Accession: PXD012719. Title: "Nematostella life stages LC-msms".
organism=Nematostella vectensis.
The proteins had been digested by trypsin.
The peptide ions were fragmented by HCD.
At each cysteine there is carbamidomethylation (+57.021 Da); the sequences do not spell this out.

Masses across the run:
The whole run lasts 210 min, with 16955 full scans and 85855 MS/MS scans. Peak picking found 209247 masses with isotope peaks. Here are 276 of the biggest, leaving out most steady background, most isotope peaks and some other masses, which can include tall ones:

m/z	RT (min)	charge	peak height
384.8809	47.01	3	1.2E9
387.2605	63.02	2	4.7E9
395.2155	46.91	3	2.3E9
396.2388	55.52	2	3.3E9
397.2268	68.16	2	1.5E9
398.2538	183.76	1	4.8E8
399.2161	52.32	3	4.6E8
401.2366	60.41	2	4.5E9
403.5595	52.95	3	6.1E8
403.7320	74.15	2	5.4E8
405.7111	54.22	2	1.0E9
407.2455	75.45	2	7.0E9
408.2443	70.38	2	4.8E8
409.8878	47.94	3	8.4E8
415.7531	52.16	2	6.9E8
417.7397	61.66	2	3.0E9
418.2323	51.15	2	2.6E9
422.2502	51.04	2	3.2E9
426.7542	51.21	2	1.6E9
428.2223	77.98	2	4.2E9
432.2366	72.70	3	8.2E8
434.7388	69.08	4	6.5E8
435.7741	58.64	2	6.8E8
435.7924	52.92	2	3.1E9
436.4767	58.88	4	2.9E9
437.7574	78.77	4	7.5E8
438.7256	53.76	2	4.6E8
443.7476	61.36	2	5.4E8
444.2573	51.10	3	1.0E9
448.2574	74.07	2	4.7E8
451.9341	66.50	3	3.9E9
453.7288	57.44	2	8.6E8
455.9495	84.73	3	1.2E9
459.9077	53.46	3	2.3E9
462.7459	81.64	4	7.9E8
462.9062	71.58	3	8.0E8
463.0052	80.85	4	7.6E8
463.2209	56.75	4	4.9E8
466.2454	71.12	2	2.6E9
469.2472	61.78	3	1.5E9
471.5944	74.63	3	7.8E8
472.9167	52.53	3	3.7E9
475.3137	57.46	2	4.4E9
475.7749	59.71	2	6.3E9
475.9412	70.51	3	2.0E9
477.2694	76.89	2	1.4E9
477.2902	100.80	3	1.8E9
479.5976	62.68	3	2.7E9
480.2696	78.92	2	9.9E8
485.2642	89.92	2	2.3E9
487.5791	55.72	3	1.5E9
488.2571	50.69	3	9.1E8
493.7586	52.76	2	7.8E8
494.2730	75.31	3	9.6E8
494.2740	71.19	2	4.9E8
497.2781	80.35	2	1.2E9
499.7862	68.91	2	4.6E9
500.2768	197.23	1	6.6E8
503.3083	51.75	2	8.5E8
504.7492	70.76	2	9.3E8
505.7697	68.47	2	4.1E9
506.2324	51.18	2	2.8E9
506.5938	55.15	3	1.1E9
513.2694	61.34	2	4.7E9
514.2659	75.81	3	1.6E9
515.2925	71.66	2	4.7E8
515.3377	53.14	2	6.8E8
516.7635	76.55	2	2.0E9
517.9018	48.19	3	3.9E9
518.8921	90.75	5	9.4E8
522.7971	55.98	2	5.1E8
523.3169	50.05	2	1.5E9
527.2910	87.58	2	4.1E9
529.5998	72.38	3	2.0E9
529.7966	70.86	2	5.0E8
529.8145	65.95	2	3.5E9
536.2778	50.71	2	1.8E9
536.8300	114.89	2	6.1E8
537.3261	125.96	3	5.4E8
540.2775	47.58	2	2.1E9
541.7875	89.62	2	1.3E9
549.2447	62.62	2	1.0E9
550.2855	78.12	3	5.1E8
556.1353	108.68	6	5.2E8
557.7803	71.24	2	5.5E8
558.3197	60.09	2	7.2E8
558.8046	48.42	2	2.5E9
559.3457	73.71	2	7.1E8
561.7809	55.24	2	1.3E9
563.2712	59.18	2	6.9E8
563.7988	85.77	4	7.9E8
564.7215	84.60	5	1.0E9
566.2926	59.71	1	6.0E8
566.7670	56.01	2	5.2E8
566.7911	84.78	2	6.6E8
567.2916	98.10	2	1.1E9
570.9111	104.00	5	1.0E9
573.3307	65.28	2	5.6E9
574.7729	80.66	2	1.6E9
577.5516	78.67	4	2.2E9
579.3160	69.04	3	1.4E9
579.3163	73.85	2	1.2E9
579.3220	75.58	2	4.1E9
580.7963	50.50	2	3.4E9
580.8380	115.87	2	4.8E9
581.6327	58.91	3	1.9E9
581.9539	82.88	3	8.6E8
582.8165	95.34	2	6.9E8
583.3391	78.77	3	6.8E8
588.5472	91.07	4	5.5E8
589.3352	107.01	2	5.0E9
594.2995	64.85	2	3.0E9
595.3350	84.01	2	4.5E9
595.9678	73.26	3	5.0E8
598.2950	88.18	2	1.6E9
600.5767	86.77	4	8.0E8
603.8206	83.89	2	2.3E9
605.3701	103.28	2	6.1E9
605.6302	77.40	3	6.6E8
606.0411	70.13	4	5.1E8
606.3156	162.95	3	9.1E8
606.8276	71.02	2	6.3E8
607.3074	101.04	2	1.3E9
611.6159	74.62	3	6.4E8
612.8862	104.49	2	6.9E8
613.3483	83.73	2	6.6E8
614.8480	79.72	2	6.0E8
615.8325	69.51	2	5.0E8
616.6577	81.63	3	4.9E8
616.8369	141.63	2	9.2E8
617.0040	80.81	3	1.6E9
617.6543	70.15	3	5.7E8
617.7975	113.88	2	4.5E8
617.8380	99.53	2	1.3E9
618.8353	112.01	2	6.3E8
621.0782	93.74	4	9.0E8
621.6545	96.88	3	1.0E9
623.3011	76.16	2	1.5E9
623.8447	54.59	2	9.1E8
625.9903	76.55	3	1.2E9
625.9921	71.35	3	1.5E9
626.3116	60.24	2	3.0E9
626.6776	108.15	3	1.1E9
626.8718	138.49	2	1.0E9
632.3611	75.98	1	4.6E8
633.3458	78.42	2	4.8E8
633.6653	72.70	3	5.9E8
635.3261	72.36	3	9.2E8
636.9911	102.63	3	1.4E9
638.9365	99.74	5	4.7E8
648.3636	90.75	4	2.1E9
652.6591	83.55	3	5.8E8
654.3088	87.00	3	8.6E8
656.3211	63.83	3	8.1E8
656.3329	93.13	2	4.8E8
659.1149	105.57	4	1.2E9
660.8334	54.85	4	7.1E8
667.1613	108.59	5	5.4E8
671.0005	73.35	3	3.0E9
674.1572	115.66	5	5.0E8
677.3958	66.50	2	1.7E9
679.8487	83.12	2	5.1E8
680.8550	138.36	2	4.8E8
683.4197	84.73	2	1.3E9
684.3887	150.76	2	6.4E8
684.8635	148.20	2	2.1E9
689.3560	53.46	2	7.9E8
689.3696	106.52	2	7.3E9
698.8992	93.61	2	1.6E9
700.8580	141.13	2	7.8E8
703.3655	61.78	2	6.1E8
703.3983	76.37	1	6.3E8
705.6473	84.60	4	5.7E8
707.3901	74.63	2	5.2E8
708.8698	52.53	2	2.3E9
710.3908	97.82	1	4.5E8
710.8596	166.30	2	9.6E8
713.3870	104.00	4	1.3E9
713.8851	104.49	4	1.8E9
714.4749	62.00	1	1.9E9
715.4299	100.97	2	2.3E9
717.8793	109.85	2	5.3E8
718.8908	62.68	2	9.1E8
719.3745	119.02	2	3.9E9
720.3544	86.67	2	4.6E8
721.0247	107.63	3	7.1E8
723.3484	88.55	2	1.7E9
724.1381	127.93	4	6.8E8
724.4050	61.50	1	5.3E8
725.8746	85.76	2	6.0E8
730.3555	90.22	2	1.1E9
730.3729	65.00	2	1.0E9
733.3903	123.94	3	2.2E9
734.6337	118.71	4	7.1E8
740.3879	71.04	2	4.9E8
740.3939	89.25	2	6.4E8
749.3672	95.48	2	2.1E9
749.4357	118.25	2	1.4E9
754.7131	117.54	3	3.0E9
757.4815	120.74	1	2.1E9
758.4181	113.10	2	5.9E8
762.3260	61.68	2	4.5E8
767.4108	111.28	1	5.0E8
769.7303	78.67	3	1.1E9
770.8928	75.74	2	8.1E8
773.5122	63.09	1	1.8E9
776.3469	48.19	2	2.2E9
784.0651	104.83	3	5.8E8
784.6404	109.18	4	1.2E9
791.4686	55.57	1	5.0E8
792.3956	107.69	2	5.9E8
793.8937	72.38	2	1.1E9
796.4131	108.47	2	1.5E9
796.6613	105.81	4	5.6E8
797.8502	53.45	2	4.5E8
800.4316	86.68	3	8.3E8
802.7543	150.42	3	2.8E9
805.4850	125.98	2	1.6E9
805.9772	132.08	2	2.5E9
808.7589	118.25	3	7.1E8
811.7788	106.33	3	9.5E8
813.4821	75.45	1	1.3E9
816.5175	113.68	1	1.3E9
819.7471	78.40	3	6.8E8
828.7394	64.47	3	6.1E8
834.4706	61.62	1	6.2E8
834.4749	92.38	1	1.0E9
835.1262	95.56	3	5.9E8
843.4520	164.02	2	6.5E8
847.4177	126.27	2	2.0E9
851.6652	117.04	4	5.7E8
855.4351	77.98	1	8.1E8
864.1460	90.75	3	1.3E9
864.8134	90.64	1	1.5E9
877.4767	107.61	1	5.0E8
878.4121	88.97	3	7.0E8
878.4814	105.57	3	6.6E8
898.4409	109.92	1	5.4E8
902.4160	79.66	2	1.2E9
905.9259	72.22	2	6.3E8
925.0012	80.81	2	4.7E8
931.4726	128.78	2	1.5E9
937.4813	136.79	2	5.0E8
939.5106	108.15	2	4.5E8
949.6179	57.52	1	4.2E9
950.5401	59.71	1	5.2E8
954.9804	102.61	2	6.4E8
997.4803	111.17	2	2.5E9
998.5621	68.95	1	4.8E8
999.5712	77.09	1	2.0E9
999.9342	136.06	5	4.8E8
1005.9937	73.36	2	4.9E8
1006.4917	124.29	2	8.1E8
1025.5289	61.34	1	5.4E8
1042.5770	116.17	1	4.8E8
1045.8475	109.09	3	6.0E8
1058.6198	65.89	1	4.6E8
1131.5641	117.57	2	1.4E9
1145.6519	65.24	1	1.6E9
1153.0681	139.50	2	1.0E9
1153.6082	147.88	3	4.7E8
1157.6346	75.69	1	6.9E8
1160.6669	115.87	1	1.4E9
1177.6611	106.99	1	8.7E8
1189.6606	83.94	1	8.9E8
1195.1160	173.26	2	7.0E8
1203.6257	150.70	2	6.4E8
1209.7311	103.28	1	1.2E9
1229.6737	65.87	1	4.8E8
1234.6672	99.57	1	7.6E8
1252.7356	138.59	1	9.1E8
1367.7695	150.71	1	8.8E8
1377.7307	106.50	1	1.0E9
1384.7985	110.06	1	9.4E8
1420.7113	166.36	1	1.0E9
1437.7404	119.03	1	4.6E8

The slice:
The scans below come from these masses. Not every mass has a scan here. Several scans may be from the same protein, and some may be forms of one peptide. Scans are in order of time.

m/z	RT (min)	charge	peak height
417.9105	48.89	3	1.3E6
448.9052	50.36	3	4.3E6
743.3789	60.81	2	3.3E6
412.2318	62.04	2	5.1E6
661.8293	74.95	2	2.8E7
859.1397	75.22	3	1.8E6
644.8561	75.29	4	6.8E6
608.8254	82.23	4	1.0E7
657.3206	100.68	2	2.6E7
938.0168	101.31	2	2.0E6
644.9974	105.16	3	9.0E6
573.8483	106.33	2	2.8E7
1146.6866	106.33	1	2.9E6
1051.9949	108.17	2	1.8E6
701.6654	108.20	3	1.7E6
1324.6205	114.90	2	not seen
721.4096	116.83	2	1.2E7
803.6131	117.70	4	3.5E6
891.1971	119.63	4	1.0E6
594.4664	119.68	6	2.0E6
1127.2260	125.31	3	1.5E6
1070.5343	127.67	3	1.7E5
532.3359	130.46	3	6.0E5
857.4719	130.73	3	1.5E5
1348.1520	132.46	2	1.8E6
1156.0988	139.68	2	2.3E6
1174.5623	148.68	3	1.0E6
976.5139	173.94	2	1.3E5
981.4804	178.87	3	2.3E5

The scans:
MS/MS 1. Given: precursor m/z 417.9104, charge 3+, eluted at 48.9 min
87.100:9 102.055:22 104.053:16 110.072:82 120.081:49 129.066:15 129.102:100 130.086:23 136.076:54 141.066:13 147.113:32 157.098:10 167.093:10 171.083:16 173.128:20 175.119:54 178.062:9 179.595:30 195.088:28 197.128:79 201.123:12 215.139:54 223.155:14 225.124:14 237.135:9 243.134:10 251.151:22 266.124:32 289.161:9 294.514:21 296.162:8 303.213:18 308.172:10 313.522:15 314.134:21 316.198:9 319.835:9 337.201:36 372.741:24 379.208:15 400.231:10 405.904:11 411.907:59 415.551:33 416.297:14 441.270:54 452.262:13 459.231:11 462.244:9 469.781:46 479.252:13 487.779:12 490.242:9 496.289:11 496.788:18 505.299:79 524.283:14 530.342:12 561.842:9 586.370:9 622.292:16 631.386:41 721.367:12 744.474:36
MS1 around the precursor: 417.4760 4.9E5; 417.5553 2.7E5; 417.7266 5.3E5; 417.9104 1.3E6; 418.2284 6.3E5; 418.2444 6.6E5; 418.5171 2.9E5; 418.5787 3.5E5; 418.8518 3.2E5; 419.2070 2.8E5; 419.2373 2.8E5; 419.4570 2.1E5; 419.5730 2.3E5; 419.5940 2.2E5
Annotated peaks: 175.119 -> y(1) +R; 303.213 -> y(2) +K; 416.297 -> y(3) +L; 530.342 -> y(4) +N; 631.386 -> y(5) +T; 316.198 -> y(5)²⁺; 744.474 -> y(6) +L; 372.741 -> y(6)²⁺; 441.270 -> y(7)²⁺ +H; 469.781 -> y(8)²⁺ +G; 313.522 -> y(8)³⁺; 505.299 -> y(9)²⁺ +A; 337.201 -> y(9)³⁺; 561.842 -> y(10)²⁺ +L; 243.134 -> b(2) +EL; 496.289 -> y(9)-H2O²⁺; 496.788 -> y(9)-NH3²⁺; 225.124 -> b(2)-H2O; 296.162 -> b(3)-H2O; 490.242 -> b(5)-H2O; 102.055 -> a(1); 215.139 -> a(2); 411.907 -> parent-H2O³⁺; 129.066 -> int(AG); 167.093 -> int(GH-CO); 195.088 -> int(GH); 223.155 -> int(HL-CO); 251.151 -> int(HL); 266.124 -> int(AGH); 308.172 -> int(GHL); 379.208 -> int(LAGH); 110.072 -> immonium H
Proposed peptides: {"ELAGHLTNLKR": 0.99}

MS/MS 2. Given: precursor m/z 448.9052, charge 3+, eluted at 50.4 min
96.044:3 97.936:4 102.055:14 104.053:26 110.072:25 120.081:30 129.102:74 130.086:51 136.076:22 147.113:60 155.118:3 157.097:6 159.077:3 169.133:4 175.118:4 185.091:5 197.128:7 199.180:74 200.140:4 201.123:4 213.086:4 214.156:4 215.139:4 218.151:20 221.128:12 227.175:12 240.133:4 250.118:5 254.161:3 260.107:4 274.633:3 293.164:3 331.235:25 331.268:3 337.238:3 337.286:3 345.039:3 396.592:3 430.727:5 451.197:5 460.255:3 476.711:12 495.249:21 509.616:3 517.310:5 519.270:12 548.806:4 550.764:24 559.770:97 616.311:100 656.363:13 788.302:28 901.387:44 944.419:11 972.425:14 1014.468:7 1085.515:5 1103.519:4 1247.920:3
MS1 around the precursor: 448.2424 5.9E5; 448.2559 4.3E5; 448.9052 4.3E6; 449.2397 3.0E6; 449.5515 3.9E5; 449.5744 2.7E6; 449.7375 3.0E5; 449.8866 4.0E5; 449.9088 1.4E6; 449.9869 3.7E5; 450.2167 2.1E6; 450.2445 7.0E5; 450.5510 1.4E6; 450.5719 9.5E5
Annotated peaks: 147.113 -> y(1) +K; 218.151 -> y(2) +A; 331.235 -> y(3) +L; 430.727 -> y(7)²⁺; 495.249 -> y(8)²⁺ +E; 559.770 -> y(9)²⁺ +E; 616.311 -> y(10)²⁺ +I; 227.175 -> b(2) +II; 1014.468 -> b(8); 129.102 -> y(1)-H2O; 130.086 -> y(1)-NH3; 200.140 -> y(2)-H2O; 201.123 -> y(2)-NH3; 550.764 -> y(9)-H2O²⁺; 199.180 -> a(2); 102.055 -> immonium E
Proposed peptides: {"IIEEREEDLAK": 0.99}

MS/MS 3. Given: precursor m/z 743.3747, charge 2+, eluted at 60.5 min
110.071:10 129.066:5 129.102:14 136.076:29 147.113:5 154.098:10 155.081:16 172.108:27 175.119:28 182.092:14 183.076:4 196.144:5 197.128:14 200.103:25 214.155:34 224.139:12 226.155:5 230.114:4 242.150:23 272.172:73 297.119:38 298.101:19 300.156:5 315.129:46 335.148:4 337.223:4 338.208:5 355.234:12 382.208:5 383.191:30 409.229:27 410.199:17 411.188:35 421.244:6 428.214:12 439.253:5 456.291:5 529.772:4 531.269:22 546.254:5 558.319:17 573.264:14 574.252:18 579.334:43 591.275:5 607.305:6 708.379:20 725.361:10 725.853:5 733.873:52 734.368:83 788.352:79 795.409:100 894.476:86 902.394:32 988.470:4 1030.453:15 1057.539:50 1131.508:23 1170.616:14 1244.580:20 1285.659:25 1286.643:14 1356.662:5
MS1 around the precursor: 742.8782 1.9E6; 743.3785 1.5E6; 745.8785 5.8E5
Annotated peaks: 175.119 -> y(1) +R; 335.148 -> y(2) +C; 531.269 -> y(4) +PV; 788.352 -> y(6) +PC; 902.394 -> y(7) +N; 1030.453 -> y(8) +Q; 1131.508 -> y(9) +T; 1244.580 -> y(10) +L; 242.150 -> b(2) +QL; 355.234 -> b(3) +L; 224.139 -> b(2)-H2O; 337.223 -> b(3)-H2O; 338.208 -> b(3)-NH3; 439.253 -> b(4)-NH3; 214.155 -> a(2); 734.368 -> parent-H2O²⁺
Proposed peptides: {"QLLTQNPCPVCR": 0.90}
Probable second peptide in the scan: QADLYVSEGLHPR, charge 2, m/z 742.88; its peaks: 200.103 -> b(2); 272.172 -> y(2); 315.129 -> b(3); 409.229 -> y(3); 428.214 -> b(4); 579.334 -> y(5); 591.275 -> b(5); 708.379 -> y(6); 795.409 -> y(7); 894.476 -> y(8); 1057.539 -> y(9); 1170.616 -> y(10); 1285.659 -> y(11)

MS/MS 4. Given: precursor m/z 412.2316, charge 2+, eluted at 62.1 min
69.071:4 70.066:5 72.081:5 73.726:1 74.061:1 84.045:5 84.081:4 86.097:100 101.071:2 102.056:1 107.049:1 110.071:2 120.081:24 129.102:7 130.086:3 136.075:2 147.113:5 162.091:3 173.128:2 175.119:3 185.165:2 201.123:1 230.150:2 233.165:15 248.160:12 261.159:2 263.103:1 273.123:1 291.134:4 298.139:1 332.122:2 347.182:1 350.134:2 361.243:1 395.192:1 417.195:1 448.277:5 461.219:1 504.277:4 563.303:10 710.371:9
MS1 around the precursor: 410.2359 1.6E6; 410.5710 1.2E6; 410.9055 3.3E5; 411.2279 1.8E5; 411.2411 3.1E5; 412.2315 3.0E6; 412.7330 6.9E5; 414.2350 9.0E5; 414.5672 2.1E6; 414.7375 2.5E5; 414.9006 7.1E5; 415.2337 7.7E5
Annotated peaks: 147.113 -> y(1) +K; 248.160 -> y(2) +T; 361.243 -> y(3) +I; 448.277 -> y(4) +S; 563.303 -> y(5) +D; 710.371 -> y(6) +F; 261.159 -> b(2) +IF; 129.102 -> y(1)-H2O; 130.086 -> y(1)-NH3; 230.150 -> y(2)-H2O; 233.165 -> a(2); 173.128 -> int(SI-CO); 201.123 -> int(SI); 263.103 -> int(FD); 332.122 -> int(FDS-H2O); 350.134 -> int(FDS); 417.195 -> int(DSIT); 74.061 -> immonium T; 84.081 -> immonium K-NH3; 86.097 -> immonium L/I; 120.081 -> immonium F
Proposed peptides: {"IFDSITK": 0.99}

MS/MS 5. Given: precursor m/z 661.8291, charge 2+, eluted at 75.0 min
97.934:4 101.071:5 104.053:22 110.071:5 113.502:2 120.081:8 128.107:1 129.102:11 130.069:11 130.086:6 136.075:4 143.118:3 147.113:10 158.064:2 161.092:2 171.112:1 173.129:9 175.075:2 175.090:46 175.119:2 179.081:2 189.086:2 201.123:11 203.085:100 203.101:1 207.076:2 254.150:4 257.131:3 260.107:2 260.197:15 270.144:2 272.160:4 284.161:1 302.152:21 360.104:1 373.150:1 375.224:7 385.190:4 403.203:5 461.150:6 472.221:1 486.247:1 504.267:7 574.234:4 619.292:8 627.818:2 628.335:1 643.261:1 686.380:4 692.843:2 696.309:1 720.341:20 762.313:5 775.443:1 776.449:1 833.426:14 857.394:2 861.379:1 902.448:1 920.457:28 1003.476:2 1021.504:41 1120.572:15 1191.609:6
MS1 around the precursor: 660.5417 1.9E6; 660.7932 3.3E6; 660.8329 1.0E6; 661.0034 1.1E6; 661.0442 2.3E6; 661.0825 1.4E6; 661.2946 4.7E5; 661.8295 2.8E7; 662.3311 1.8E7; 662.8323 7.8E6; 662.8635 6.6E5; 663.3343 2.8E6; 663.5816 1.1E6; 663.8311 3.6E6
Annotated peaks: 147.113 -> y(1) +K; 260.197 -> y(2) +I; 375.224 -> y(3) +D; 504.267 -> y(4) +E; 619.292 -> y(5) +D; 720.341 -> y(6) +T; 833.426 -> y(7) +L; 920.457 -> y(8) +S; 1021.504 -> y(9) +T; 1120.572 -> y(10) +V; 1191.609 -> y(11) +A; 203.085 -> b(2) +MA; 302.152 -> b(3) +V; 403.203 -> b(4) +T; 129.102 -> y(1)-H2O; 130.086 -> y(1)-NH3; 902.448 -> y(8)-H2O; 385.190 -> b(4)-H2O; 472.221 -> b(5)-H2O; 175.090 -> a(2); 143.118 -> int(AV-CO); 161.092 -> int(TS-CO); 171.112 -> int(AV); 173.129 -> int(VT-CO); 189.086 -> int(TS); 201.123 -> int(VT); 254.150 -> int(AVT-H2O); 272.160 -> int(AVT); 360.104 -> int(DED); 461.150 -> int(TDED); 104.053 -> immonium M
Proposed peptides: {"MAVTSLTDEDIK": 0.99}

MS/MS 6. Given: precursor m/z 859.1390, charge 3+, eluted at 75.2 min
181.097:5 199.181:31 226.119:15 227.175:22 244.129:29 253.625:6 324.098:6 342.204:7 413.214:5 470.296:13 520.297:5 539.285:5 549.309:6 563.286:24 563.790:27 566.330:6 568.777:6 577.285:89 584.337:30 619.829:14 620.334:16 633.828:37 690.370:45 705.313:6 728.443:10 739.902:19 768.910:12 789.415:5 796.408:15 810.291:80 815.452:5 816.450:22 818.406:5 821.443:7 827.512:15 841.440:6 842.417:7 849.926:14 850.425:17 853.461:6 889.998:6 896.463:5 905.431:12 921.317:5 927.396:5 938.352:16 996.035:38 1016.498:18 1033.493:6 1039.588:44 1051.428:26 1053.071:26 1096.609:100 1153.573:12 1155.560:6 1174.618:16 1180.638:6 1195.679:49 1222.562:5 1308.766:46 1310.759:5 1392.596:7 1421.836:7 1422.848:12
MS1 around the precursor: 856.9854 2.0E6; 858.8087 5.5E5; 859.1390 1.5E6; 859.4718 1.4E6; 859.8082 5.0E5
Annotated peaks: 728.443 -> y(6); 827.512 -> y(7) +V; 1039.588 -> y(9) +PD; 520.297 -> y(9)²⁺; 1096.609 -> y(10) +G; 1195.679 -> y(11) +V; 1308.766 -> y(12) +L; 1421.836 -> y(13) +I; 889.998 -> y(16)²⁺ +YGH; 996.035 -> y(18)²⁺ +PD; 1053.071 -> y(19)²⁺ +N; 1174.618 -> y(21)²⁺ +DK; 227.175 -> b(2) +IL; 342.204 -> b(3) +D; 470.296 -> b(4) +K; 584.337 -> b(5) +N; 1016.498 -> b(9); 1153.573 -> b(10) +H; 577.285 -> b(10)²⁺; 633.828 -> b(11)²⁺ +I; 690.370 -> b(12)²⁺ +L; 739.902 -> b(13)²⁺ +V; 244.129 -> y(2)-NH3; 566.330 -> b(5)-H2O; 568.777 -> b(10)-NH3²⁺; 199.181 -> a(2); 1422.848 -> y(13) isotope
Proposed peptides: {"ILDKNPDYGHILVGPDVTRPINK via the M+1 peak": 0.99}

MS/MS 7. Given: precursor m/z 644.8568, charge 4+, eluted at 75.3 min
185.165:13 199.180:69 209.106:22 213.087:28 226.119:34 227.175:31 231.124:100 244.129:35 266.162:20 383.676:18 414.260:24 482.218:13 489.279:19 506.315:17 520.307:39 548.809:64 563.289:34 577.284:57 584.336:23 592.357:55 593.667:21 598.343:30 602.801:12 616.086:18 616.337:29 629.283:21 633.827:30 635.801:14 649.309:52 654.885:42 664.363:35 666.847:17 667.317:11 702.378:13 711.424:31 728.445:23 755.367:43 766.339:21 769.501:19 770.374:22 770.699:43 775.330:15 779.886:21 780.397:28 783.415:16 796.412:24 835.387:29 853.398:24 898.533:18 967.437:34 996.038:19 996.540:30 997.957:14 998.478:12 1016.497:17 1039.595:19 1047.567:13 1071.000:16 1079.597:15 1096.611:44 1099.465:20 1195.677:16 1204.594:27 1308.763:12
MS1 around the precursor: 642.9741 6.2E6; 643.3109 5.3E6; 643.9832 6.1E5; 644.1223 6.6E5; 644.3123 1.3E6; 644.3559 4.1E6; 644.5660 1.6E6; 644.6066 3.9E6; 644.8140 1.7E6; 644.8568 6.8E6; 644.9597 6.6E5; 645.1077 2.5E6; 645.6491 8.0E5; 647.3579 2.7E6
Annotated peaks: 728.445 -> y(6); 414.260 -> y(7)²⁺ +V; 1039.595 -> y(9) +PD; 1096.611 -> y(10) +G; 548.809 -> y(10)²⁺; 1195.677 -> y(11) +V; 598.343 -> y(11)²⁺; 1308.763 -> y(12) +L; 654.885 -> y(12)²⁺; 711.424 -> y(13)²⁺ +I; 593.667 -> y(16)³⁺ +YGH; 996.038 -> y(18)²⁺ +PD; 664.363 -> y(18)³⁺; 702.378 -> y(19)³⁺ +N; 783.415 -> y(21)³⁺ +DK; 616.086 -> y(22)⁴⁺ +L; 227.175 -> b(2) +IL; 584.336 -> b(5) +DKN; 796.412 -> b(7) +PD; 1016.497 -> b(9) +YG; 577.284 -> b(10)²⁺ +H; 633.827 -> b(11)²⁺ +I; 616.337 -> b(17)³⁺; 244.129 -> y(2)-NH3; 1079.597 -> y(10)-NH3; 199.180 -> a(2); 213.087 -> int(PD); 996.540 -> y(18)²⁺ isotope
Proposed peptides: {"ILDKNPDYGHILVGPDVTRPINK via the M+2 peak": 0.99}

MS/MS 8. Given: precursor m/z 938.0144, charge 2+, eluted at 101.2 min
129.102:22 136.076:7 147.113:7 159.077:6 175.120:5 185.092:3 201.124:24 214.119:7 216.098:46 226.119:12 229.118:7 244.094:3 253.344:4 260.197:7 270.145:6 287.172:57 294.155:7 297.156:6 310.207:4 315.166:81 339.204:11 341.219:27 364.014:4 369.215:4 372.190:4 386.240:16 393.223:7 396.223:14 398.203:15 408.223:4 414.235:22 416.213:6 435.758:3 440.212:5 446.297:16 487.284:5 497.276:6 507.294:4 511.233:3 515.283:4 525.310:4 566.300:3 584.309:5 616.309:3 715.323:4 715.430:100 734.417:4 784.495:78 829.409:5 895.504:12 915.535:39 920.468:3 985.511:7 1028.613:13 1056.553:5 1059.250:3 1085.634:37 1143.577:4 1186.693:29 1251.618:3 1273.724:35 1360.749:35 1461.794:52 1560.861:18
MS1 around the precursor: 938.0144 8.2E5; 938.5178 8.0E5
Annotated peaks: 147.113 -> y(1) +K; 260.197 -> y(2) +I; 446.297 -> y(4) +SV; 784.495 -> y(7) +PQL; 915.535 -> y(8) +M; 1028.613 -> y(9) +I; 1085.634 -> y(10) +G; 1186.693 -> y(11) +T; 1273.724 -> y(12) +S; 1360.749 -> y(13) +S; 1461.794 -> y(14) +T; 1560.861 -> y(15) +V; 159.077 -> b(2) +TG; 216.098 -> b(3) +G; 315.166 -> b(4) +V; 414.235 -> b(5) +V; 515.283 -> b(6) +T; 129.102 -> y(1)-H2O; 297.156 -> b(4)-H2O; 396.223 -> b(5)-H2O; 497.276 -> b(6)-H2O; 584.309 -> b(7)-H2O; 829.409 -> b(10)-H2O; 287.172 -> a(4); 386.240 -> a(5); 487.284 -> a(6); 201.124 -> int(VT); 214.119 -> int(GGV); 226.119 -> int(PQ); 339.204 -> int(PQL)
Proposed peptides: {"TGGVVTSSTGIMPQLSVIK": 0.99}

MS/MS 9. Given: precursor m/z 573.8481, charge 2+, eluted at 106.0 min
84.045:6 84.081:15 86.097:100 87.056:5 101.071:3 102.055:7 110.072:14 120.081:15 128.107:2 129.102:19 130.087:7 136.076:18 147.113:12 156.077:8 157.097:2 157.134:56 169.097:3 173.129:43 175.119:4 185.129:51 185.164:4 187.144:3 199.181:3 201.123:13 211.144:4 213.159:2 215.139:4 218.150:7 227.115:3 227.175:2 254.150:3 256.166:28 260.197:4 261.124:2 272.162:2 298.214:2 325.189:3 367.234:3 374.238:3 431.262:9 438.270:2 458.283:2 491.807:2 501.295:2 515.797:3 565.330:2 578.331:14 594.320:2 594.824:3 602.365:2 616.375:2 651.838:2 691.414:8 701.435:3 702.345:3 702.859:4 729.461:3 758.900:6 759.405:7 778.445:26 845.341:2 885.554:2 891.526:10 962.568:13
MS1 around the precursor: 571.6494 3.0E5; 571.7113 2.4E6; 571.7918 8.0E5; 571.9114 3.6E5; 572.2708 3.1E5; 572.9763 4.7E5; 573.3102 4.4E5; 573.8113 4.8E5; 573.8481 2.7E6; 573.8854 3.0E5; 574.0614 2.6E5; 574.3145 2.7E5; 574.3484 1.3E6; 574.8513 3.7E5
Annotated peaks: 147.113 -> y(1) +K; 218.150 -> y(2) +A; 374.238 -> y(4) +GV; 431.262 -> y(5) +G; 578.331 -> y(6) +F; 691.414 -> y(7) +L; 778.445 -> y(8) +S; 891.526 -> y(9) +L; 962.568 -> y(10) +A; 185.129 -> b(2) +AL; 256.166 -> b(3) +A; 129.102 -> y(1)-H2O; 130.087 -> y(1)-NH3; 201.123 -> y(2)-NH3; 438.270 -> b(5)-H2O; 157.134 -> a(2); 565.330 -> parent-NH3²⁺; 157.097 -> int(GV); 254.150 -> int(ALS-H2O); 272.162 -> int(ALS); 298.214 -> int(LAL); 84.081 -> immonium K-NH3; 86.097 -> immonium L/I; 120.081 -> immonium F
Proposed peptides: {"ALALSLFGGVAK": 0.99}

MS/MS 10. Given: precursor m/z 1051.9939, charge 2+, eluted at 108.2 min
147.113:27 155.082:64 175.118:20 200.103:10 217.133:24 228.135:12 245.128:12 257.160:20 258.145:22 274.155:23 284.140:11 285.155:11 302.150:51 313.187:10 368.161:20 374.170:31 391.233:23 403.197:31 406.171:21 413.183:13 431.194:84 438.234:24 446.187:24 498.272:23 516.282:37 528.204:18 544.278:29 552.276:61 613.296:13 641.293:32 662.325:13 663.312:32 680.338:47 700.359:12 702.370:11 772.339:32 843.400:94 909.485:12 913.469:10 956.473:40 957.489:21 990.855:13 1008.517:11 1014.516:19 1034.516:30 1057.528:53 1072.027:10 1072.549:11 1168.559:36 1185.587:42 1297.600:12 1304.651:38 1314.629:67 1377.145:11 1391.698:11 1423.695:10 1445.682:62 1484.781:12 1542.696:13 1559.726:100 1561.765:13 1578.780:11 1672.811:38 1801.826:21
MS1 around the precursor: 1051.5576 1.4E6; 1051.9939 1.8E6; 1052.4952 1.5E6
Annotated peaks: 147.113 -> y(1) +K; 438.234 -> y(3) +YQ; 552.276 -> y(4) +N; 680.338 -> y(5) +Q; 843.400 -> y(6) +Y; 956.473 -> y(7) +L; 1057.528 -> y(8) +T; 1185.587 -> y(9) +Q; 1314.629 -> y(10) +E; 1445.682 -> y(11) +M; 1559.726 -> y(12) +N; 1672.811 -> y(13) +I; 1801.826 -> y(14) +E; 155.082 -> b(2) +GP; 302.150 -> b(3) +F; 431.194 -> b(4) +E; 544.278 -> b(5) +I; 257.160 -> y(2)-H2O; 258.145 -> y(2)-NH3; 663.312 -> y(5)-NH3; 1168.559 -> y(9)-NH3; 1297.600 -> y(10)-NH3; 1542.696 -> y(12)-NH3; 284.140 -> b(3)-H2O; 413.183 -> b(4)-H2O; 641.293 -> b(6)-NH3; 772.339 -> b(7)-NH3; 274.155 -> a(3); 403.197 -> a(4); 516.282 -> a(5); 217.133 -> int(PF-CO); 228.135 -> int(IN); 245.128 -> int(PF); 374.170 -> int(PFE); 406.171 -> int(YQN)
Proposed peptides: {"GPFEINMEQTLYQNYQK": 0.99}

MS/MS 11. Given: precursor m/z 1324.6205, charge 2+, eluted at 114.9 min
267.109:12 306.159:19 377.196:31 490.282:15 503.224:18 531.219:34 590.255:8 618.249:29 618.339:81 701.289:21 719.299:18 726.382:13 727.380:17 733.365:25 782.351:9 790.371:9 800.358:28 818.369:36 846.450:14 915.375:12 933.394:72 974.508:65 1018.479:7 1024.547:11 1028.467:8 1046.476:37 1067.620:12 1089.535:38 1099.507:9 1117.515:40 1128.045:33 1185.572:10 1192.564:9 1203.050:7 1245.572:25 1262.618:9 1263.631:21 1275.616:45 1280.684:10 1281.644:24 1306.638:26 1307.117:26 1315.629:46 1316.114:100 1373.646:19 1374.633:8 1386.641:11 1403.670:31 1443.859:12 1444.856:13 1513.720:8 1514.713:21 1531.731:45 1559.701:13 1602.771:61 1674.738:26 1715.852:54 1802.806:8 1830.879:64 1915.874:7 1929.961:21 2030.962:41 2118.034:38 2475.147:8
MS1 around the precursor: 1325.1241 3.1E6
Annotated peaks: 306.159 -> y(2) +MR; 377.196 -> y(3) +A; 490.282 -> y(4) +L; 618.339 -> y(5) +Q; 733.365 -> y(6) +D; 846.450 -> y(7) +L; 974.508 -> y(8) +Q; 1089.535 -> y(9) +D; 1275.616 -> y(10) +W; 1403.670 -> y(11) +Q; 1531.731 -> y(12) +Q; 1602.771 -> y(13) +A; 1715.852 -> y(14) +L; 1830.879 -> y(15) +D; 1929.961 -> y(16) +V; 2118.034 -> y(18) +ST; 1128.045 -> y(19)²⁺ +H; 1192.564 -> y(20)²⁺ +E; 531.219 -> b(4); 618.249 -> b(5) +S; 719.299 -> b(6) +T; 818.369 -> b(7) +V; 933.394 -> b(8) +D; 1046.476 -> b(9) +L; 1117.515 -> b(10) +A; 1245.572 -> b(11) +Q; 1559.701 -> b(13) +QW; 1674.738 -> b(14) +D; 1802.806 -> b(15) +Q; 1915.874 -> b(16) +L; 1386.641 -> y(11)-NH3; 1513.720 -> y(12)-H2O; 1514.713 -> y(12)-NH3; 701.289 -> b(6)-H2O; 800.358 -> b(7)-H2O; 915.375 -> b(8)-H2O; 1028.467 -> b(9)-H2O; 1099.507 -> b(10)-H2O; 503.224 -> a(4); 590.255 -> a(5); 790.371 -> a(7); 1018.479 -> a(9); 1315.629 -> parent-H2O²⁺; 1316.114 -> parent-NH3²⁺; 267.109 -> int(EH)
Proposed peptides: {"YTEHSTVDLAQQWDQLDQLAMR": 0.99}

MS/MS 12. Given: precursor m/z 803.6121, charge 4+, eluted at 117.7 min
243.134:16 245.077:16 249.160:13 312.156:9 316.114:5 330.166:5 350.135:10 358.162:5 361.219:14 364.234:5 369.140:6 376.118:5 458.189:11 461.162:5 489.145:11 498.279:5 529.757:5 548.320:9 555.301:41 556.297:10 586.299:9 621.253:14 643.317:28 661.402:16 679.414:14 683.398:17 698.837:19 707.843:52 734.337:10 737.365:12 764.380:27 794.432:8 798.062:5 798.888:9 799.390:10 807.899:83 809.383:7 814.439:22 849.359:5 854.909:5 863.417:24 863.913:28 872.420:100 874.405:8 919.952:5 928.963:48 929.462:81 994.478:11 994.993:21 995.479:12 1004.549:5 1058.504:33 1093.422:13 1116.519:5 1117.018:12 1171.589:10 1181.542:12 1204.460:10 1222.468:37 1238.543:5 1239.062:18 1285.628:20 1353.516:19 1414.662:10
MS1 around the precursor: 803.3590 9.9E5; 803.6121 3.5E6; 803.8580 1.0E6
Annotated peaks: 361.219 -> y(3) +SVR; 498.279 -> y(4) +H; 555.301 -> y(5) +G; 683.398 -> y(6) +K; 814.439 -> y(7) +M; 929.462 -> y(8) +D; 1058.504 -> y(9) +E; 529.757 -> y(9)²⁺; 1171.589 -> y(10) +L; 586.299 -> y(10)²⁺; 1285.628 -> y(11) +N; 643.317 -> y(11)²⁺; 1414.662 -> y(12) +E; 707.843 -> y(12)²⁺; 764.380 -> y(13)²⁺ +I; 807.899 -> y(14)²⁺ +S; 872.420 -> y(15)²⁺ +E; 928.963 -> y(16)²⁺ +I; 994.478 -> y(17)²⁺ +M; 1116.519 -> y(19)²⁺ +DE; 1238.543 -> y(21)²⁺ +DE; 458.189 -> b(5); 621.253 -> b(6) +Y; 734.337 -> b(7) +L; 849.359 -> b(8) +D; 1093.422 -> b(10) +ED; 1222.468 -> b(11) +E; 1353.516 -> b(12) +M; 698.837 -> y(12)-H2O²⁺; 798.888 -> y(14)-H2O²⁺; 799.390 -> y(14)-NH3²⁺; 863.417 -> y(15)-H2O²⁺; 863.913 -> y(15)-NH3²⁺; 919.952 -> y(16)-H2O²⁺; 1204.460 -> b(11)-H2O; 243.134 -> int(IE); 245.077 -> int(DE); 312.156 -> int(IES-H2O); 316.114 -> int(EGE); 330.166 -> int(IES); 350.135 -> int(GEY); 358.162 -> int(LDE); 376.118 -> int(DEM); 489.145 -> int(DEDE); 1117.018 -> y(19)²⁺ isotope
Proposed peptides: {"AAEGEYLDEDEMIESIENLEDMKGHSVR via the M+2 peak": 0.99}

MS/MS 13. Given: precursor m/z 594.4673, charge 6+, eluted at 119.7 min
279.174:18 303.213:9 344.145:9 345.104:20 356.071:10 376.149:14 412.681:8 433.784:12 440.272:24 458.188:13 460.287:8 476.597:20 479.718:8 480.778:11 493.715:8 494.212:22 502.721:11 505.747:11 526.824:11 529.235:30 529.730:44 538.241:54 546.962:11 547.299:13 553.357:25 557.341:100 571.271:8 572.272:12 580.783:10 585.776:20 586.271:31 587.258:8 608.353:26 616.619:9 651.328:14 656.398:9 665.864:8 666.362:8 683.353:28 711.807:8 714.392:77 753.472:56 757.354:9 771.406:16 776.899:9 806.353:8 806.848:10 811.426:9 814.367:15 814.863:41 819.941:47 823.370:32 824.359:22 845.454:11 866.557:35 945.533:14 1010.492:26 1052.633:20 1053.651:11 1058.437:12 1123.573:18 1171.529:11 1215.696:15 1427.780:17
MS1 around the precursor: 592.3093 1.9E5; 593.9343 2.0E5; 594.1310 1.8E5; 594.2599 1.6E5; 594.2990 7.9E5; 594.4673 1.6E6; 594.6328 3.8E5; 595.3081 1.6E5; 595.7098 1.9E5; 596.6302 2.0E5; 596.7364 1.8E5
Annotated peaks: 303.213 -> y(2) +KR; 440.272 -> y(3) +H; 553.357 -> y(4) +L; 753.472 -> y(6) +SL; 866.557 -> y(7) +L; 433.784 -> y(7)²⁺; 1052.633 -> y(8) +W; 526.824 -> y(8)²⁺; 1215.696 -> y(9) +Y; 608.353 -> y(9)²⁺; 665.864 -> y(10)²⁺ +D; 1427.780 -> y(11) +P; 714.392 -> y(11)²⁺; 476.597 -> y(11)³⁺; 771.406 -> y(12)²⁺ +N; 819.941 -> y(13)²⁺ +P; 546.962 -> y(13)³⁺; 502.721 -> b(8)²⁺; 538.241 -> b(9)²⁺ +A; 651.328 -> b(11)²⁺ +LI; 823.370 -> b(14)²⁺ +NDD; 811.426 -> y(13)-NH3²⁺; 344.145 -> b(6)-NH3²⁺; 412.681 -> b(7)-NH3²⁺; 493.715 -> b(8)-H2O²⁺; 494.212 -> b(8)-NH3²⁺; 1058.437 -> b(9)-NH3; 529.235 -> b(9)-H2O²⁺; 529.730 -> b(9)-NH3²⁺; 1171.529 -> b(10)-NH3; 585.776 -> b(10)-H2O²⁺; 586.271 -> b(10)-NH3²⁺; 814.367 -> b(14)-H2O²⁺; 814.863 -> b(14)-NH3²⁺; 345.104 -> int(NDD); 376.149 -> int(PDY); 458.188 -> int(INDD); 547.299 -> y(13)³⁺ isotope; 666.362 -> y(10)²⁺ isotope
Proposed peptides: {"QSFFHGHYALINDDLYPNPDYWLSLLHKR via the M+2 peak": 0.98}

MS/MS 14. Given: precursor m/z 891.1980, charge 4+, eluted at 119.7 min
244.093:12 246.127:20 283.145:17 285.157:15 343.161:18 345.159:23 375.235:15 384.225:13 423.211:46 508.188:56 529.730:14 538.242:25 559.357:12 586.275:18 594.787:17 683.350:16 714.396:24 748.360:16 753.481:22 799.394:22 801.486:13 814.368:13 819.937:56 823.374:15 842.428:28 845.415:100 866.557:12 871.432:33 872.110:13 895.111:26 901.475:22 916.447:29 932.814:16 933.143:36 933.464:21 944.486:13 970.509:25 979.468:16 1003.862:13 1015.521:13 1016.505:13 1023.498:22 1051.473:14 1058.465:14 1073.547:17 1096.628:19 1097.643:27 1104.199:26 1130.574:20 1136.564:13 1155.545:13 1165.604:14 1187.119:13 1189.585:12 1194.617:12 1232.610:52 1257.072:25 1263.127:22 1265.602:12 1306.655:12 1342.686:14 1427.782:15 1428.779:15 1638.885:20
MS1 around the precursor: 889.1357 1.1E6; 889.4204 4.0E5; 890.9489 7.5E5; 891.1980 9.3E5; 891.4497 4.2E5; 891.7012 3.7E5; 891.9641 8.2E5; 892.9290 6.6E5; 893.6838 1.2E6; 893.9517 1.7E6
Annotated peaks: 753.481 -> y(6); 866.557 -> y(7) +L; 1427.782 -> y(11); 714.396 -> y(11)²⁺; 1638.885 -> y(13) +PN; 819.937 -> y(13)²⁺; 901.475 -> y(14)²⁺ +Y; 1015.521 -> y(16)²⁺ +DL; 538.242 -> b(9)²⁺; 594.787 -> b(10)²⁺ +L; 823.374 -> b(14)²⁺; 345.159 -> b(3)-H2O; 1058.465 -> b(9)-NH3; 529.730 -> b(9)-NH3²⁺; 586.275 -> b(10)-NH3²⁺; 814.368 -> b(14)-H2O²⁺; 343.161 -> int(IND); 1428.779 -> y(11) isotope
Proposed peptides: {"QSFFHGHYALINDDLYPNPDYWLSLLHKR via the M+2 peak": 0.90}

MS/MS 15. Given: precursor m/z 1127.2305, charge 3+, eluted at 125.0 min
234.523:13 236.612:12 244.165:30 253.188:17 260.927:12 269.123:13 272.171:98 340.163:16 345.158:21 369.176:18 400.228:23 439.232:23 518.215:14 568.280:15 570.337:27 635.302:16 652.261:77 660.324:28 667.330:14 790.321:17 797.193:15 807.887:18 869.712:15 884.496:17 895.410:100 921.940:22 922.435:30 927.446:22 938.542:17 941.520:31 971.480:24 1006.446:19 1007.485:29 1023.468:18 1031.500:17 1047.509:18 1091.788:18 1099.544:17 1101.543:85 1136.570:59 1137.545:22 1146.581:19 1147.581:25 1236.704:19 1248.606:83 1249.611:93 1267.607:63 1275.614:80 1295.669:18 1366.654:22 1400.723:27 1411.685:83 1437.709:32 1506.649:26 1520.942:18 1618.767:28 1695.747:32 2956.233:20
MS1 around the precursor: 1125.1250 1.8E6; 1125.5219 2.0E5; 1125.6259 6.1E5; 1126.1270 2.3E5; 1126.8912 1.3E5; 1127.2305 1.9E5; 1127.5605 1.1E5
Annotated peaks: -
Proposed peptides: not identified

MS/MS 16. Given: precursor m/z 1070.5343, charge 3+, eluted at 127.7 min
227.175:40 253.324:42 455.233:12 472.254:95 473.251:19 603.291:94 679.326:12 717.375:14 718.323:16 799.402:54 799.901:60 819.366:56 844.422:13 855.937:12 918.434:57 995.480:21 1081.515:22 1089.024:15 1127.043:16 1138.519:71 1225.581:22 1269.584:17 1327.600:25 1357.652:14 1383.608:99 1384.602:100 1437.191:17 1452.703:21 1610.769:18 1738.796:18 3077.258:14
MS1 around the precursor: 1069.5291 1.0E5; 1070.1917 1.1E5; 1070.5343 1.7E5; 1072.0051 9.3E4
Annotated peaks: 472.254 -> y(4); 603.291 -> y(5) +M; 718.323 -> y(6) +D; 819.366 -> y(7) +T; 918.434 -> y(8) +V; 1081.515 -> y(9) +Y; 1138.519 -> y(10) +G; 1269.584 -> y(11) +M; 1383.608 -> y(13) +GG; 799.402 -> b(16)²⁺; 855.937 -> b(17)²⁺ +I; 455.233 -> y(4)-NH3; 844.422 -> b(9)-H2O; 1452.703 -> b(15)-NH3; 227.175 -> int(IL); 799.901 -> b(16)²⁺ isotope; 1384.602 -> y(13) isotope
Proposed peptides: {"LAASEAATFAAHQSIQILGGMGYVTDMPAER via the M+3 peak": 0.85, "anything else": 0.15}

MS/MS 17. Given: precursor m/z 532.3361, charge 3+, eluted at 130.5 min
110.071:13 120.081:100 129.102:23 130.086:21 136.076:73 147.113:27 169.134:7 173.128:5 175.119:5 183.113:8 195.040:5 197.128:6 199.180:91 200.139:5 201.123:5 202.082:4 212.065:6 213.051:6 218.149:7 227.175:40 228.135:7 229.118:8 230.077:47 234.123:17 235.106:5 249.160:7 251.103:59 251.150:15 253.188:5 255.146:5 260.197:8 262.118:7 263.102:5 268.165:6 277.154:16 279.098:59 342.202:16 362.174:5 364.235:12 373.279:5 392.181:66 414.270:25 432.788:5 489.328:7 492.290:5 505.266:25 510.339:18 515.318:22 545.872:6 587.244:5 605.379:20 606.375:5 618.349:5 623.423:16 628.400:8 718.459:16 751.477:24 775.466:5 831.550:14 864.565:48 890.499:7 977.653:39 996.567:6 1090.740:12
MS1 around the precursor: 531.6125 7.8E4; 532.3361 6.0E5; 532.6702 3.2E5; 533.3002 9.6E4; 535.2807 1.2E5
Annotated peaks: 147.113 -> y(1) +K; 260.197 -> y(2) +I; 373.279 -> y(3) +L; 510.339 -> y(4) +H; 623.423 -> y(5) +L; 751.477 -> y(6) +Q; 864.565 -> y(7) +I; 432.788 -> y(7)²⁺; 977.653 -> y(8) +L; 489.328 -> y(8)²⁺; 1090.740 -> y(9) +L; 545.872 -> y(9)²⁺; 227.175 -> b(2) +IL; 342.202 -> b(3) +D; 505.266 -> b(4) +Y; 618.349 -> b(5) +L; 129.102 -> y(1)-H2O; 130.086 -> y(1)-NH3; 199.180 -> a(2); 201.123 -> int(LD-CO); 229.118 -> int(LD); 249.160 -> int(YL-CO); 251.103 -> int(DY-CO); 251.150 -> int(LH); 277.154 -> int(YL); 279.098 -> int(DY); 364.235 -> int(LHL); 392.181 -> int(LDY); 492.290 -> int(IQLH); 110.071 -> immonium H; 136.076 -> immonium Y
Proposed peptides: {"ILDYLLIQLHLIK": 0.99}

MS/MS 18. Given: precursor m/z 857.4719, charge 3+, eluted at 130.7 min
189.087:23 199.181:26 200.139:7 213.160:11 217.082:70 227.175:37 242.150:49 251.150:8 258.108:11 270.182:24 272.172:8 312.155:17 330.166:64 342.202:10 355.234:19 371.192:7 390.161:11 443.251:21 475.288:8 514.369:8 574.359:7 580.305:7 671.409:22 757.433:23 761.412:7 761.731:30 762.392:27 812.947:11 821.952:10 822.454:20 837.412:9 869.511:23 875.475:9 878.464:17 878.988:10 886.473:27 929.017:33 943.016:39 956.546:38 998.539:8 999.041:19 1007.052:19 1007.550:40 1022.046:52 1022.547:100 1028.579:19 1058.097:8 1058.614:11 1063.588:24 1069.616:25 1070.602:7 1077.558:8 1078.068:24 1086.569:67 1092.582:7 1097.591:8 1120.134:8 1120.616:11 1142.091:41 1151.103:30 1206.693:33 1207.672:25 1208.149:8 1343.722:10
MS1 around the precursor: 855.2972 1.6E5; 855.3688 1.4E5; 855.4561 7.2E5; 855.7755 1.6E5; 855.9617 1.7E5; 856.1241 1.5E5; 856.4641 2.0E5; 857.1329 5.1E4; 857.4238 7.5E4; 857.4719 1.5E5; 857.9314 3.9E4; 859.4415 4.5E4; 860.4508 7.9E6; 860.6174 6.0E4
Annotated peaks: 475.288 -> y(4); 574.359 -> y(5) +V; 1058.614 -> y(9); 757.433 -> y(13)²⁺; 821.952 -> y(14)²⁺ +E; 886.473 -> y(15)²⁺ +E; 943.016 -> y(16)²⁺ +I; 1007.052 -> y(17)²⁺ +Q; 1063.588 -> y(18)²⁺ +L; 1120.134 -> y(19)²⁺ +L; 217.082 -> b(2) +SE; 330.166 -> b(3) +L; 443.251 -> b(4) +L; 812.947 -> y(14)-H2O²⁺; 998.539 -> y(17)-NH3²⁺; 312.155 -> b(3)-H2O; 875.475 -> b(15)-H2O²⁺; 189.087 -> a(2); 355.234 -> int(LLQ); 371.192 -> int(QIE); 822.454 -> y(14)²⁺ isotope; 999.041 -> y(17)-NH3²⁺ isotope; 1007.550 -> y(17)²⁺ isotope
Proposed peptides: {"SELLLQIEELNEVKEQVVQLSK via the M+2 peak": 0.85, "SELLLQ(deam)IEELNEVKEQVVQLSK via the M+1 peak": 0.05}
The 1 Da shift has two readings: isotope or deamidation.

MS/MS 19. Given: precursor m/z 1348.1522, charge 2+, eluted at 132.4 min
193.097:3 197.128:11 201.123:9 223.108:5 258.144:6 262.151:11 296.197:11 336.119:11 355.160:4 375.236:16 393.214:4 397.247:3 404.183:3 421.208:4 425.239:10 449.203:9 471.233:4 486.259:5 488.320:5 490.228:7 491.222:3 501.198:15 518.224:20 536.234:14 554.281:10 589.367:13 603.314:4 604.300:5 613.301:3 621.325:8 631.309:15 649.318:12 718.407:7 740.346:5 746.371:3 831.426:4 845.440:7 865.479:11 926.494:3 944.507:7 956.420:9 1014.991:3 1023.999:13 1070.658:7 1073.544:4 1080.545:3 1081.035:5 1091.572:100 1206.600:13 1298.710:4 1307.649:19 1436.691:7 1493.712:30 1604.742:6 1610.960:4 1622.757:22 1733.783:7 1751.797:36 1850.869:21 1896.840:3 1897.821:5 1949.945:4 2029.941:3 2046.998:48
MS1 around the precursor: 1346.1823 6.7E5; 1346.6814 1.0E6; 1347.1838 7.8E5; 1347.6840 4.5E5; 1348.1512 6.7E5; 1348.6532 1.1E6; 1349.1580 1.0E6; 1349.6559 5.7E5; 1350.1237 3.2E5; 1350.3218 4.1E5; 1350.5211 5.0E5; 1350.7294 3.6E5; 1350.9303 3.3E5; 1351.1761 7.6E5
Annotated peaks: 262.151 -> y(2) +SR; 375.236 -> y(3) +L; 488.320 -> y(4) +I; 589.367 -> y(5) +T; 718.407 -> y(6) +E; 865.479 -> y(7) +F; 1091.572 -> y(9) +PE; 1206.600 -> y(10) +D; 1307.649 -> y(11) +T; 1436.691 -> y(12) +E; 1493.712 -> y(13) +G; 1622.757 -> y(14) +E; 1751.797 -> y(15) +E; 1850.869 -> y(16) +V; 1949.945 -> y(17) +V; 2046.998 -> y(18) +P; 1023.999 -> y(18)²⁺; 1080.545 -> y(19)²⁺ +L; 201.123 -> b(2) +SL; 258.144 -> b(3) +G; 421.208 -> b(4) +Y; 536.234 -> b(5) +D; 649.318 -> b(6) +L; 746.371 -> b(7) +P; 845.440 -> b(8) +V; 944.507 -> b(9) +V; 1073.544 -> b(10) +E; 1604.742 -> b(15); 1733.783 -> y(15)-H2O; 2029.941 -> y(18)-NH3; 1014.991 -> y(18)-H2O²⁺; 518.224 -> b(5)-H2O; 631.309 -> b(6)-H2O; 926.494 -> b(9)-H2O; 393.214 -> a(4); 621.325 -> a(6); 197.128 -> int(PV); 296.197 -> int(PVV); 336.119 -> int(GYD); 425.239 -> int(DLPV); 449.203 -> int(LGYD); 554.281 -> int(PVVEE)
Proposed peptides: {"SLGYDLPVVEEGETDPEFETILSR": 0.99}

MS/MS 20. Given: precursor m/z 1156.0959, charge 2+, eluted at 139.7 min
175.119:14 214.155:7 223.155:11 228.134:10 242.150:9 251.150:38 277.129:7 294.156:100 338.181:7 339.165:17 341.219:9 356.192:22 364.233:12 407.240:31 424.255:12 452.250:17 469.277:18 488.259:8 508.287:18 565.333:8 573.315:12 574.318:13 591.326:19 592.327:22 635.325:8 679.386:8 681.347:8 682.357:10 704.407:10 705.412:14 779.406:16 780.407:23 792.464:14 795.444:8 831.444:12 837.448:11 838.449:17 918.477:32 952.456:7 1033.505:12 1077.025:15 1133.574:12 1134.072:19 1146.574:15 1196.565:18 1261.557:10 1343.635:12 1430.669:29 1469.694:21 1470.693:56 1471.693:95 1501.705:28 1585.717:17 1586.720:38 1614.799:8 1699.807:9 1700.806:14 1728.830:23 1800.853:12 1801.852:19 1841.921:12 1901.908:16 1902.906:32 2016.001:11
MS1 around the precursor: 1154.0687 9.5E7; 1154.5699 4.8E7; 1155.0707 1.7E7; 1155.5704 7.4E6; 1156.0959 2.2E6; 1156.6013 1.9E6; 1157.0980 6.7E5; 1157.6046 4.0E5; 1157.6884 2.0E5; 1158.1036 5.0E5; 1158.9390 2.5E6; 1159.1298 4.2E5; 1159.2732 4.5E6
Annotated peaks: 175.119 -> y(1) +R; 488.259 -> y(4) +QAN; 635.325 -> y(5) +F; 831.444 -> y(7) +PV; 918.477 -> y(8) +S; 1033.505 -> y(9) +D; 1196.565 -> y(10) +Y; 1343.635 -> y(11) +F; 1430.669 -> y(12) +S; 1501.705 -> y(13) +A; 1614.799 -> y(14) +L; 1728.830 -> y(15) +N; 1841.921 -> y(16) +I; 242.150 -> b(2) +QI; 356.192 -> b(3) +N; 469.277 -> b(4) +I; 338.181 -> b(3)-H2O; 339.165 -> b(3)-NH3; 452.250 -> b(4)-NH3; 565.333 -> b(5)-NH3; 792.464 -> b(7)-NH3; 214.155 -> a(2); 341.219 -> int(INI)
Proposed peptides: {"QINIINLASFYDSPVFQANR via the M+1 peak": 0.99}

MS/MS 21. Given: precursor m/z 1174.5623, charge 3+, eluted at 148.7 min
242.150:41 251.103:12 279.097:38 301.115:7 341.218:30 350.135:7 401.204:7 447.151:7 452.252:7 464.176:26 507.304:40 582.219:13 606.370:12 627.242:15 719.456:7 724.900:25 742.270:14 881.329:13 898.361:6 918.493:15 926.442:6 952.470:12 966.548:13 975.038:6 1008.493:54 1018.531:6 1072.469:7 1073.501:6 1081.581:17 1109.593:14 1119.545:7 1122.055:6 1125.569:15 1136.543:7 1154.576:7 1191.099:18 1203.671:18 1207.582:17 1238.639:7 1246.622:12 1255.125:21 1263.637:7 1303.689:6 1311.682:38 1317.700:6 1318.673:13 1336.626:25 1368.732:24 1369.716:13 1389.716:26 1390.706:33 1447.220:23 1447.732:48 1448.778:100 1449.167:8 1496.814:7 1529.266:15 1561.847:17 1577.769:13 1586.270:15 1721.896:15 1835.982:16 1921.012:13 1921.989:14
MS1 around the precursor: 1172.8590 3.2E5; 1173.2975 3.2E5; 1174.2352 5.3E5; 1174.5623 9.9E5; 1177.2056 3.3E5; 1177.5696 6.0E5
Annotated peaks: 507.304 -> y(4); 606.370 -> y(5) +V; 719.456 -> y(6) +L; 1109.593 -> y(9) +ENF; 1238.639 -> y(10) +E; 1448.778 -> y(12) +PL; 724.900 -> y(12)²⁺; 1561.847 -> y(13) +L; 1721.896 -> y(14) +C; 1921.012 -> y(16) +AQ; 1125.569 -> y(19)²⁺ +SEL; 1191.099 -> y(20)²⁺ +M; 1255.125 -> y(21)²⁺ +Q; 1311.682 -> y(22)²⁺ +I; 1389.716 -> y(24)²⁺ +GV; 1447.220 -> y(25)²⁺ +D; 1119.545 -> y(29)³⁺; 279.097 -> b(2) +YD; 350.135 -> b(3) +A; 464.176 -> b(4) +N; 627.242 -> b(5) +Y; 742.270 -> b(6) +D; 898.361 -> b(8) +GV; 1246.622 -> y(21)-NH3²⁺; 447.151 -> b(4)-NH3; 881.329 -> b(8)-NH3; 251.103 -> a(2); 242.150 -> int(IQ); 301.115 -> int(DAN); 341.218 -> int(VIQ); 401.204 -> int(SELA); 1447.732 -> y(25)²⁺ isotope
Proposed peptides: {"YDANYDGVIQMSELAQCLPLEENFLVGFRK via the M+2 peak": 0.90}

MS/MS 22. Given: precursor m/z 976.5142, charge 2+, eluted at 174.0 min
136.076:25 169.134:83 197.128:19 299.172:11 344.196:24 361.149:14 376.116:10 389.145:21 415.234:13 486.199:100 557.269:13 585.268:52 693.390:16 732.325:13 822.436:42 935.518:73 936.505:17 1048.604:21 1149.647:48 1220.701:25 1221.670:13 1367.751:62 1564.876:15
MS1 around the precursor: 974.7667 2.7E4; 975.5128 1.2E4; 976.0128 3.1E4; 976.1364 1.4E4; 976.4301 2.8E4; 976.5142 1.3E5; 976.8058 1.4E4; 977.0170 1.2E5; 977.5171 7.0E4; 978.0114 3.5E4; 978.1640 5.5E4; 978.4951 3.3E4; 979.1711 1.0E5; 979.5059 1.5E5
Annotated peaks: 693.390 -> y(6); 822.436 -> y(7) +E; 935.518 -> y(8) +I; 1048.604 -> y(9) +I; 1149.647 -> y(10) +T; 1220.701 -> y(11) +A; 1367.751 -> y(12) +F; 389.145 -> b(4); 486.199 -> b(5) +P; 585.268 -> b(6) +V; 732.325 -> b(7) +F; 361.149 -> a(4); 557.269 -> a(6); 169.134 -> int(PV-CO); 197.128 -> int(PV); 344.196 -> int(FPV); 415.234 -> int(PVFA)
Proposed peptides: {"SN(-nh3)GFPVFATIIEANFITK": 0.70, "anything else": 0.30}

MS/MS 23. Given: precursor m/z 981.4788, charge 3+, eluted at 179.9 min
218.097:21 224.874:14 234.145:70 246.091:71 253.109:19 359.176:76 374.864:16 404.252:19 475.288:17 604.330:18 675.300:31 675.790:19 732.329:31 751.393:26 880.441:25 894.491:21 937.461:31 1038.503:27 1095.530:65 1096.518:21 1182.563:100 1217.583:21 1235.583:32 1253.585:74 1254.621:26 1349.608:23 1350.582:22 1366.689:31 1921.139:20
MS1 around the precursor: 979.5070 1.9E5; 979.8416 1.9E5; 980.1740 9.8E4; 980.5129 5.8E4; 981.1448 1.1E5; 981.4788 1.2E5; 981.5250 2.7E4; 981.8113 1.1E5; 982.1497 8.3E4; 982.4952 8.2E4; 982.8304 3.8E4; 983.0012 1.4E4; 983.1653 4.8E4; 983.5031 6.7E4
Annotated peaks: -
Proposed peptides: no peptide assigned

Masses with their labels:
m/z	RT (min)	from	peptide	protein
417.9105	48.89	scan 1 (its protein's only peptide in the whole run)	ELAGHLTNLKR	Ferritin (A7S8I6) (rests on one peptide)
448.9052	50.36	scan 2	IIEEREEDLAK	EF-hand domain-containing protein (A8DV03)
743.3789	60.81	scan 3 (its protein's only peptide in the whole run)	QLLTQNPCPVCR	Small ribosomal subunit protein mS40 (A7RW82) (rests on one peptide)
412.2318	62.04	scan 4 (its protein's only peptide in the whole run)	IFDSITK	Selenoprotein W (A7SKT9) (rests on one peptide)
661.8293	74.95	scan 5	MAVTSLTDEDIK	DNA replication licensing factor MCM2 (A7SMI2)
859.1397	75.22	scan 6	ILDKNPDYGHILVGPDVTRPINK via the M+1 peak	Heparanase (A7S0R9)
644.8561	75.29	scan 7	ILDKNPDYGHILVGPDVTRPINK via the M+2 peak	Heparanase (A7S0R9)
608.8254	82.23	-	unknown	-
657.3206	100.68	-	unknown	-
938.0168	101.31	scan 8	TGGVVTSSTGIMPQLSVIK	DNA replication licensing factor MCM2 (A7SMI2)
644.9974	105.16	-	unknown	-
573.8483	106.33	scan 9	ALALSLFGGVAK	DNA replication licensing factor MCM2 (A7SMI2)
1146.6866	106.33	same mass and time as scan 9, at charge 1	ALALSLFGGVAK	DNA replication licensing factor MCM2 (A7SMI2)
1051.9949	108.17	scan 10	GPFEINMEQTLYQNYQK	DNA replication licensing factor MCM2 (A7SMI2)
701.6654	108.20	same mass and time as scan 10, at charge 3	GPFEINMEQTLYQNYQK	DNA replication licensing factor MCM2 (A7SMI2)
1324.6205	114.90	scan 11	YTEHSTVDLAQQWDQLDQLAMR	EF-hand domain-containing protein (A8DV03)
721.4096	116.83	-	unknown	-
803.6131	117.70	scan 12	AAEGEYLDEDEMIESIENLEDMKGHSVR via the M+2 peak	DNA replication licensing factor MCM2 (A7SMI2)
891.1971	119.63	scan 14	QSFFHGHYALINDDLYPNPDYWLSLLHKR via the M+2 peak	Heparanase (A7S0R9)
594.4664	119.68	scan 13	QSFFHGHYALINDDLYPNPDYWLSLLHKR via the M+2 peak	Heparanase (A7S0R9)
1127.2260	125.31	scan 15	unknown	-
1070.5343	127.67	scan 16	LAASEAATFAAHQSIQILGGMGYVTDMPAER via the M+3 peak	Short-chain specific acyl-CoA dehydrogenase, mitochondrial (A7RMA8)
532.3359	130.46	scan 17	ILDYLLIQLHLIK	Heparanase (A7S0R9)
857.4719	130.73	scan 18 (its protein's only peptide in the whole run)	SELLLQIEELNEVKEQVVQLSK via the M+2 peak	Uncharacterized protein (A7RSG6) (rests on one peptide)
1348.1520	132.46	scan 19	SLGYDLPVVEEGETDPEFETILSR	EF-hand domain-containing protein (A8DV03)
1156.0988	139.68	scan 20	QINIINLASFYDSPVFQANR via the M+1 peak	DNA replication licensing factor MCM2 (A7SMI2)
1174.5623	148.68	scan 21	YDANYDGVIQMSELAQCLPLEENFLVGFRK via the M+2 peak	EF-hand domain-containing protein (A7RRJ5)
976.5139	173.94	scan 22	SN(-nh3)GFPVFATIIEANFITK (uncertain)	DNA replication licensing factor MCM2 (A7SMI2), if the peptide is right
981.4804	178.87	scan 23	unknown	-

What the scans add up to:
- Scans 2, 11 and 19: 3 peptides of EF-hand domain-containing protein (NEMVEDRAFT_v1g153193, A8DV03). These scans cover residues 112-122, 209-230 and 281-304 of its 401 residues.
- Scans 5, 8, 9, 10, 12 and 20: 6 peptides of DNA replication licensing factor MCM2 (NEMVEDRAFT_v1g191344, A7SMI2). These scans cover residues 80-107, 232-250, 283-299, 375-386, 418-429 and 790-809 of its 823 residues. Scan 22 may belong here too.
- Scans 6, 7, 13, 14 and 17: 3 peptides of Heparanase (NEMVEDRAFT_v1g242049, A7S0R9). These scans cover residues 194-216, 261-273 and 329-357 of its 487 residues.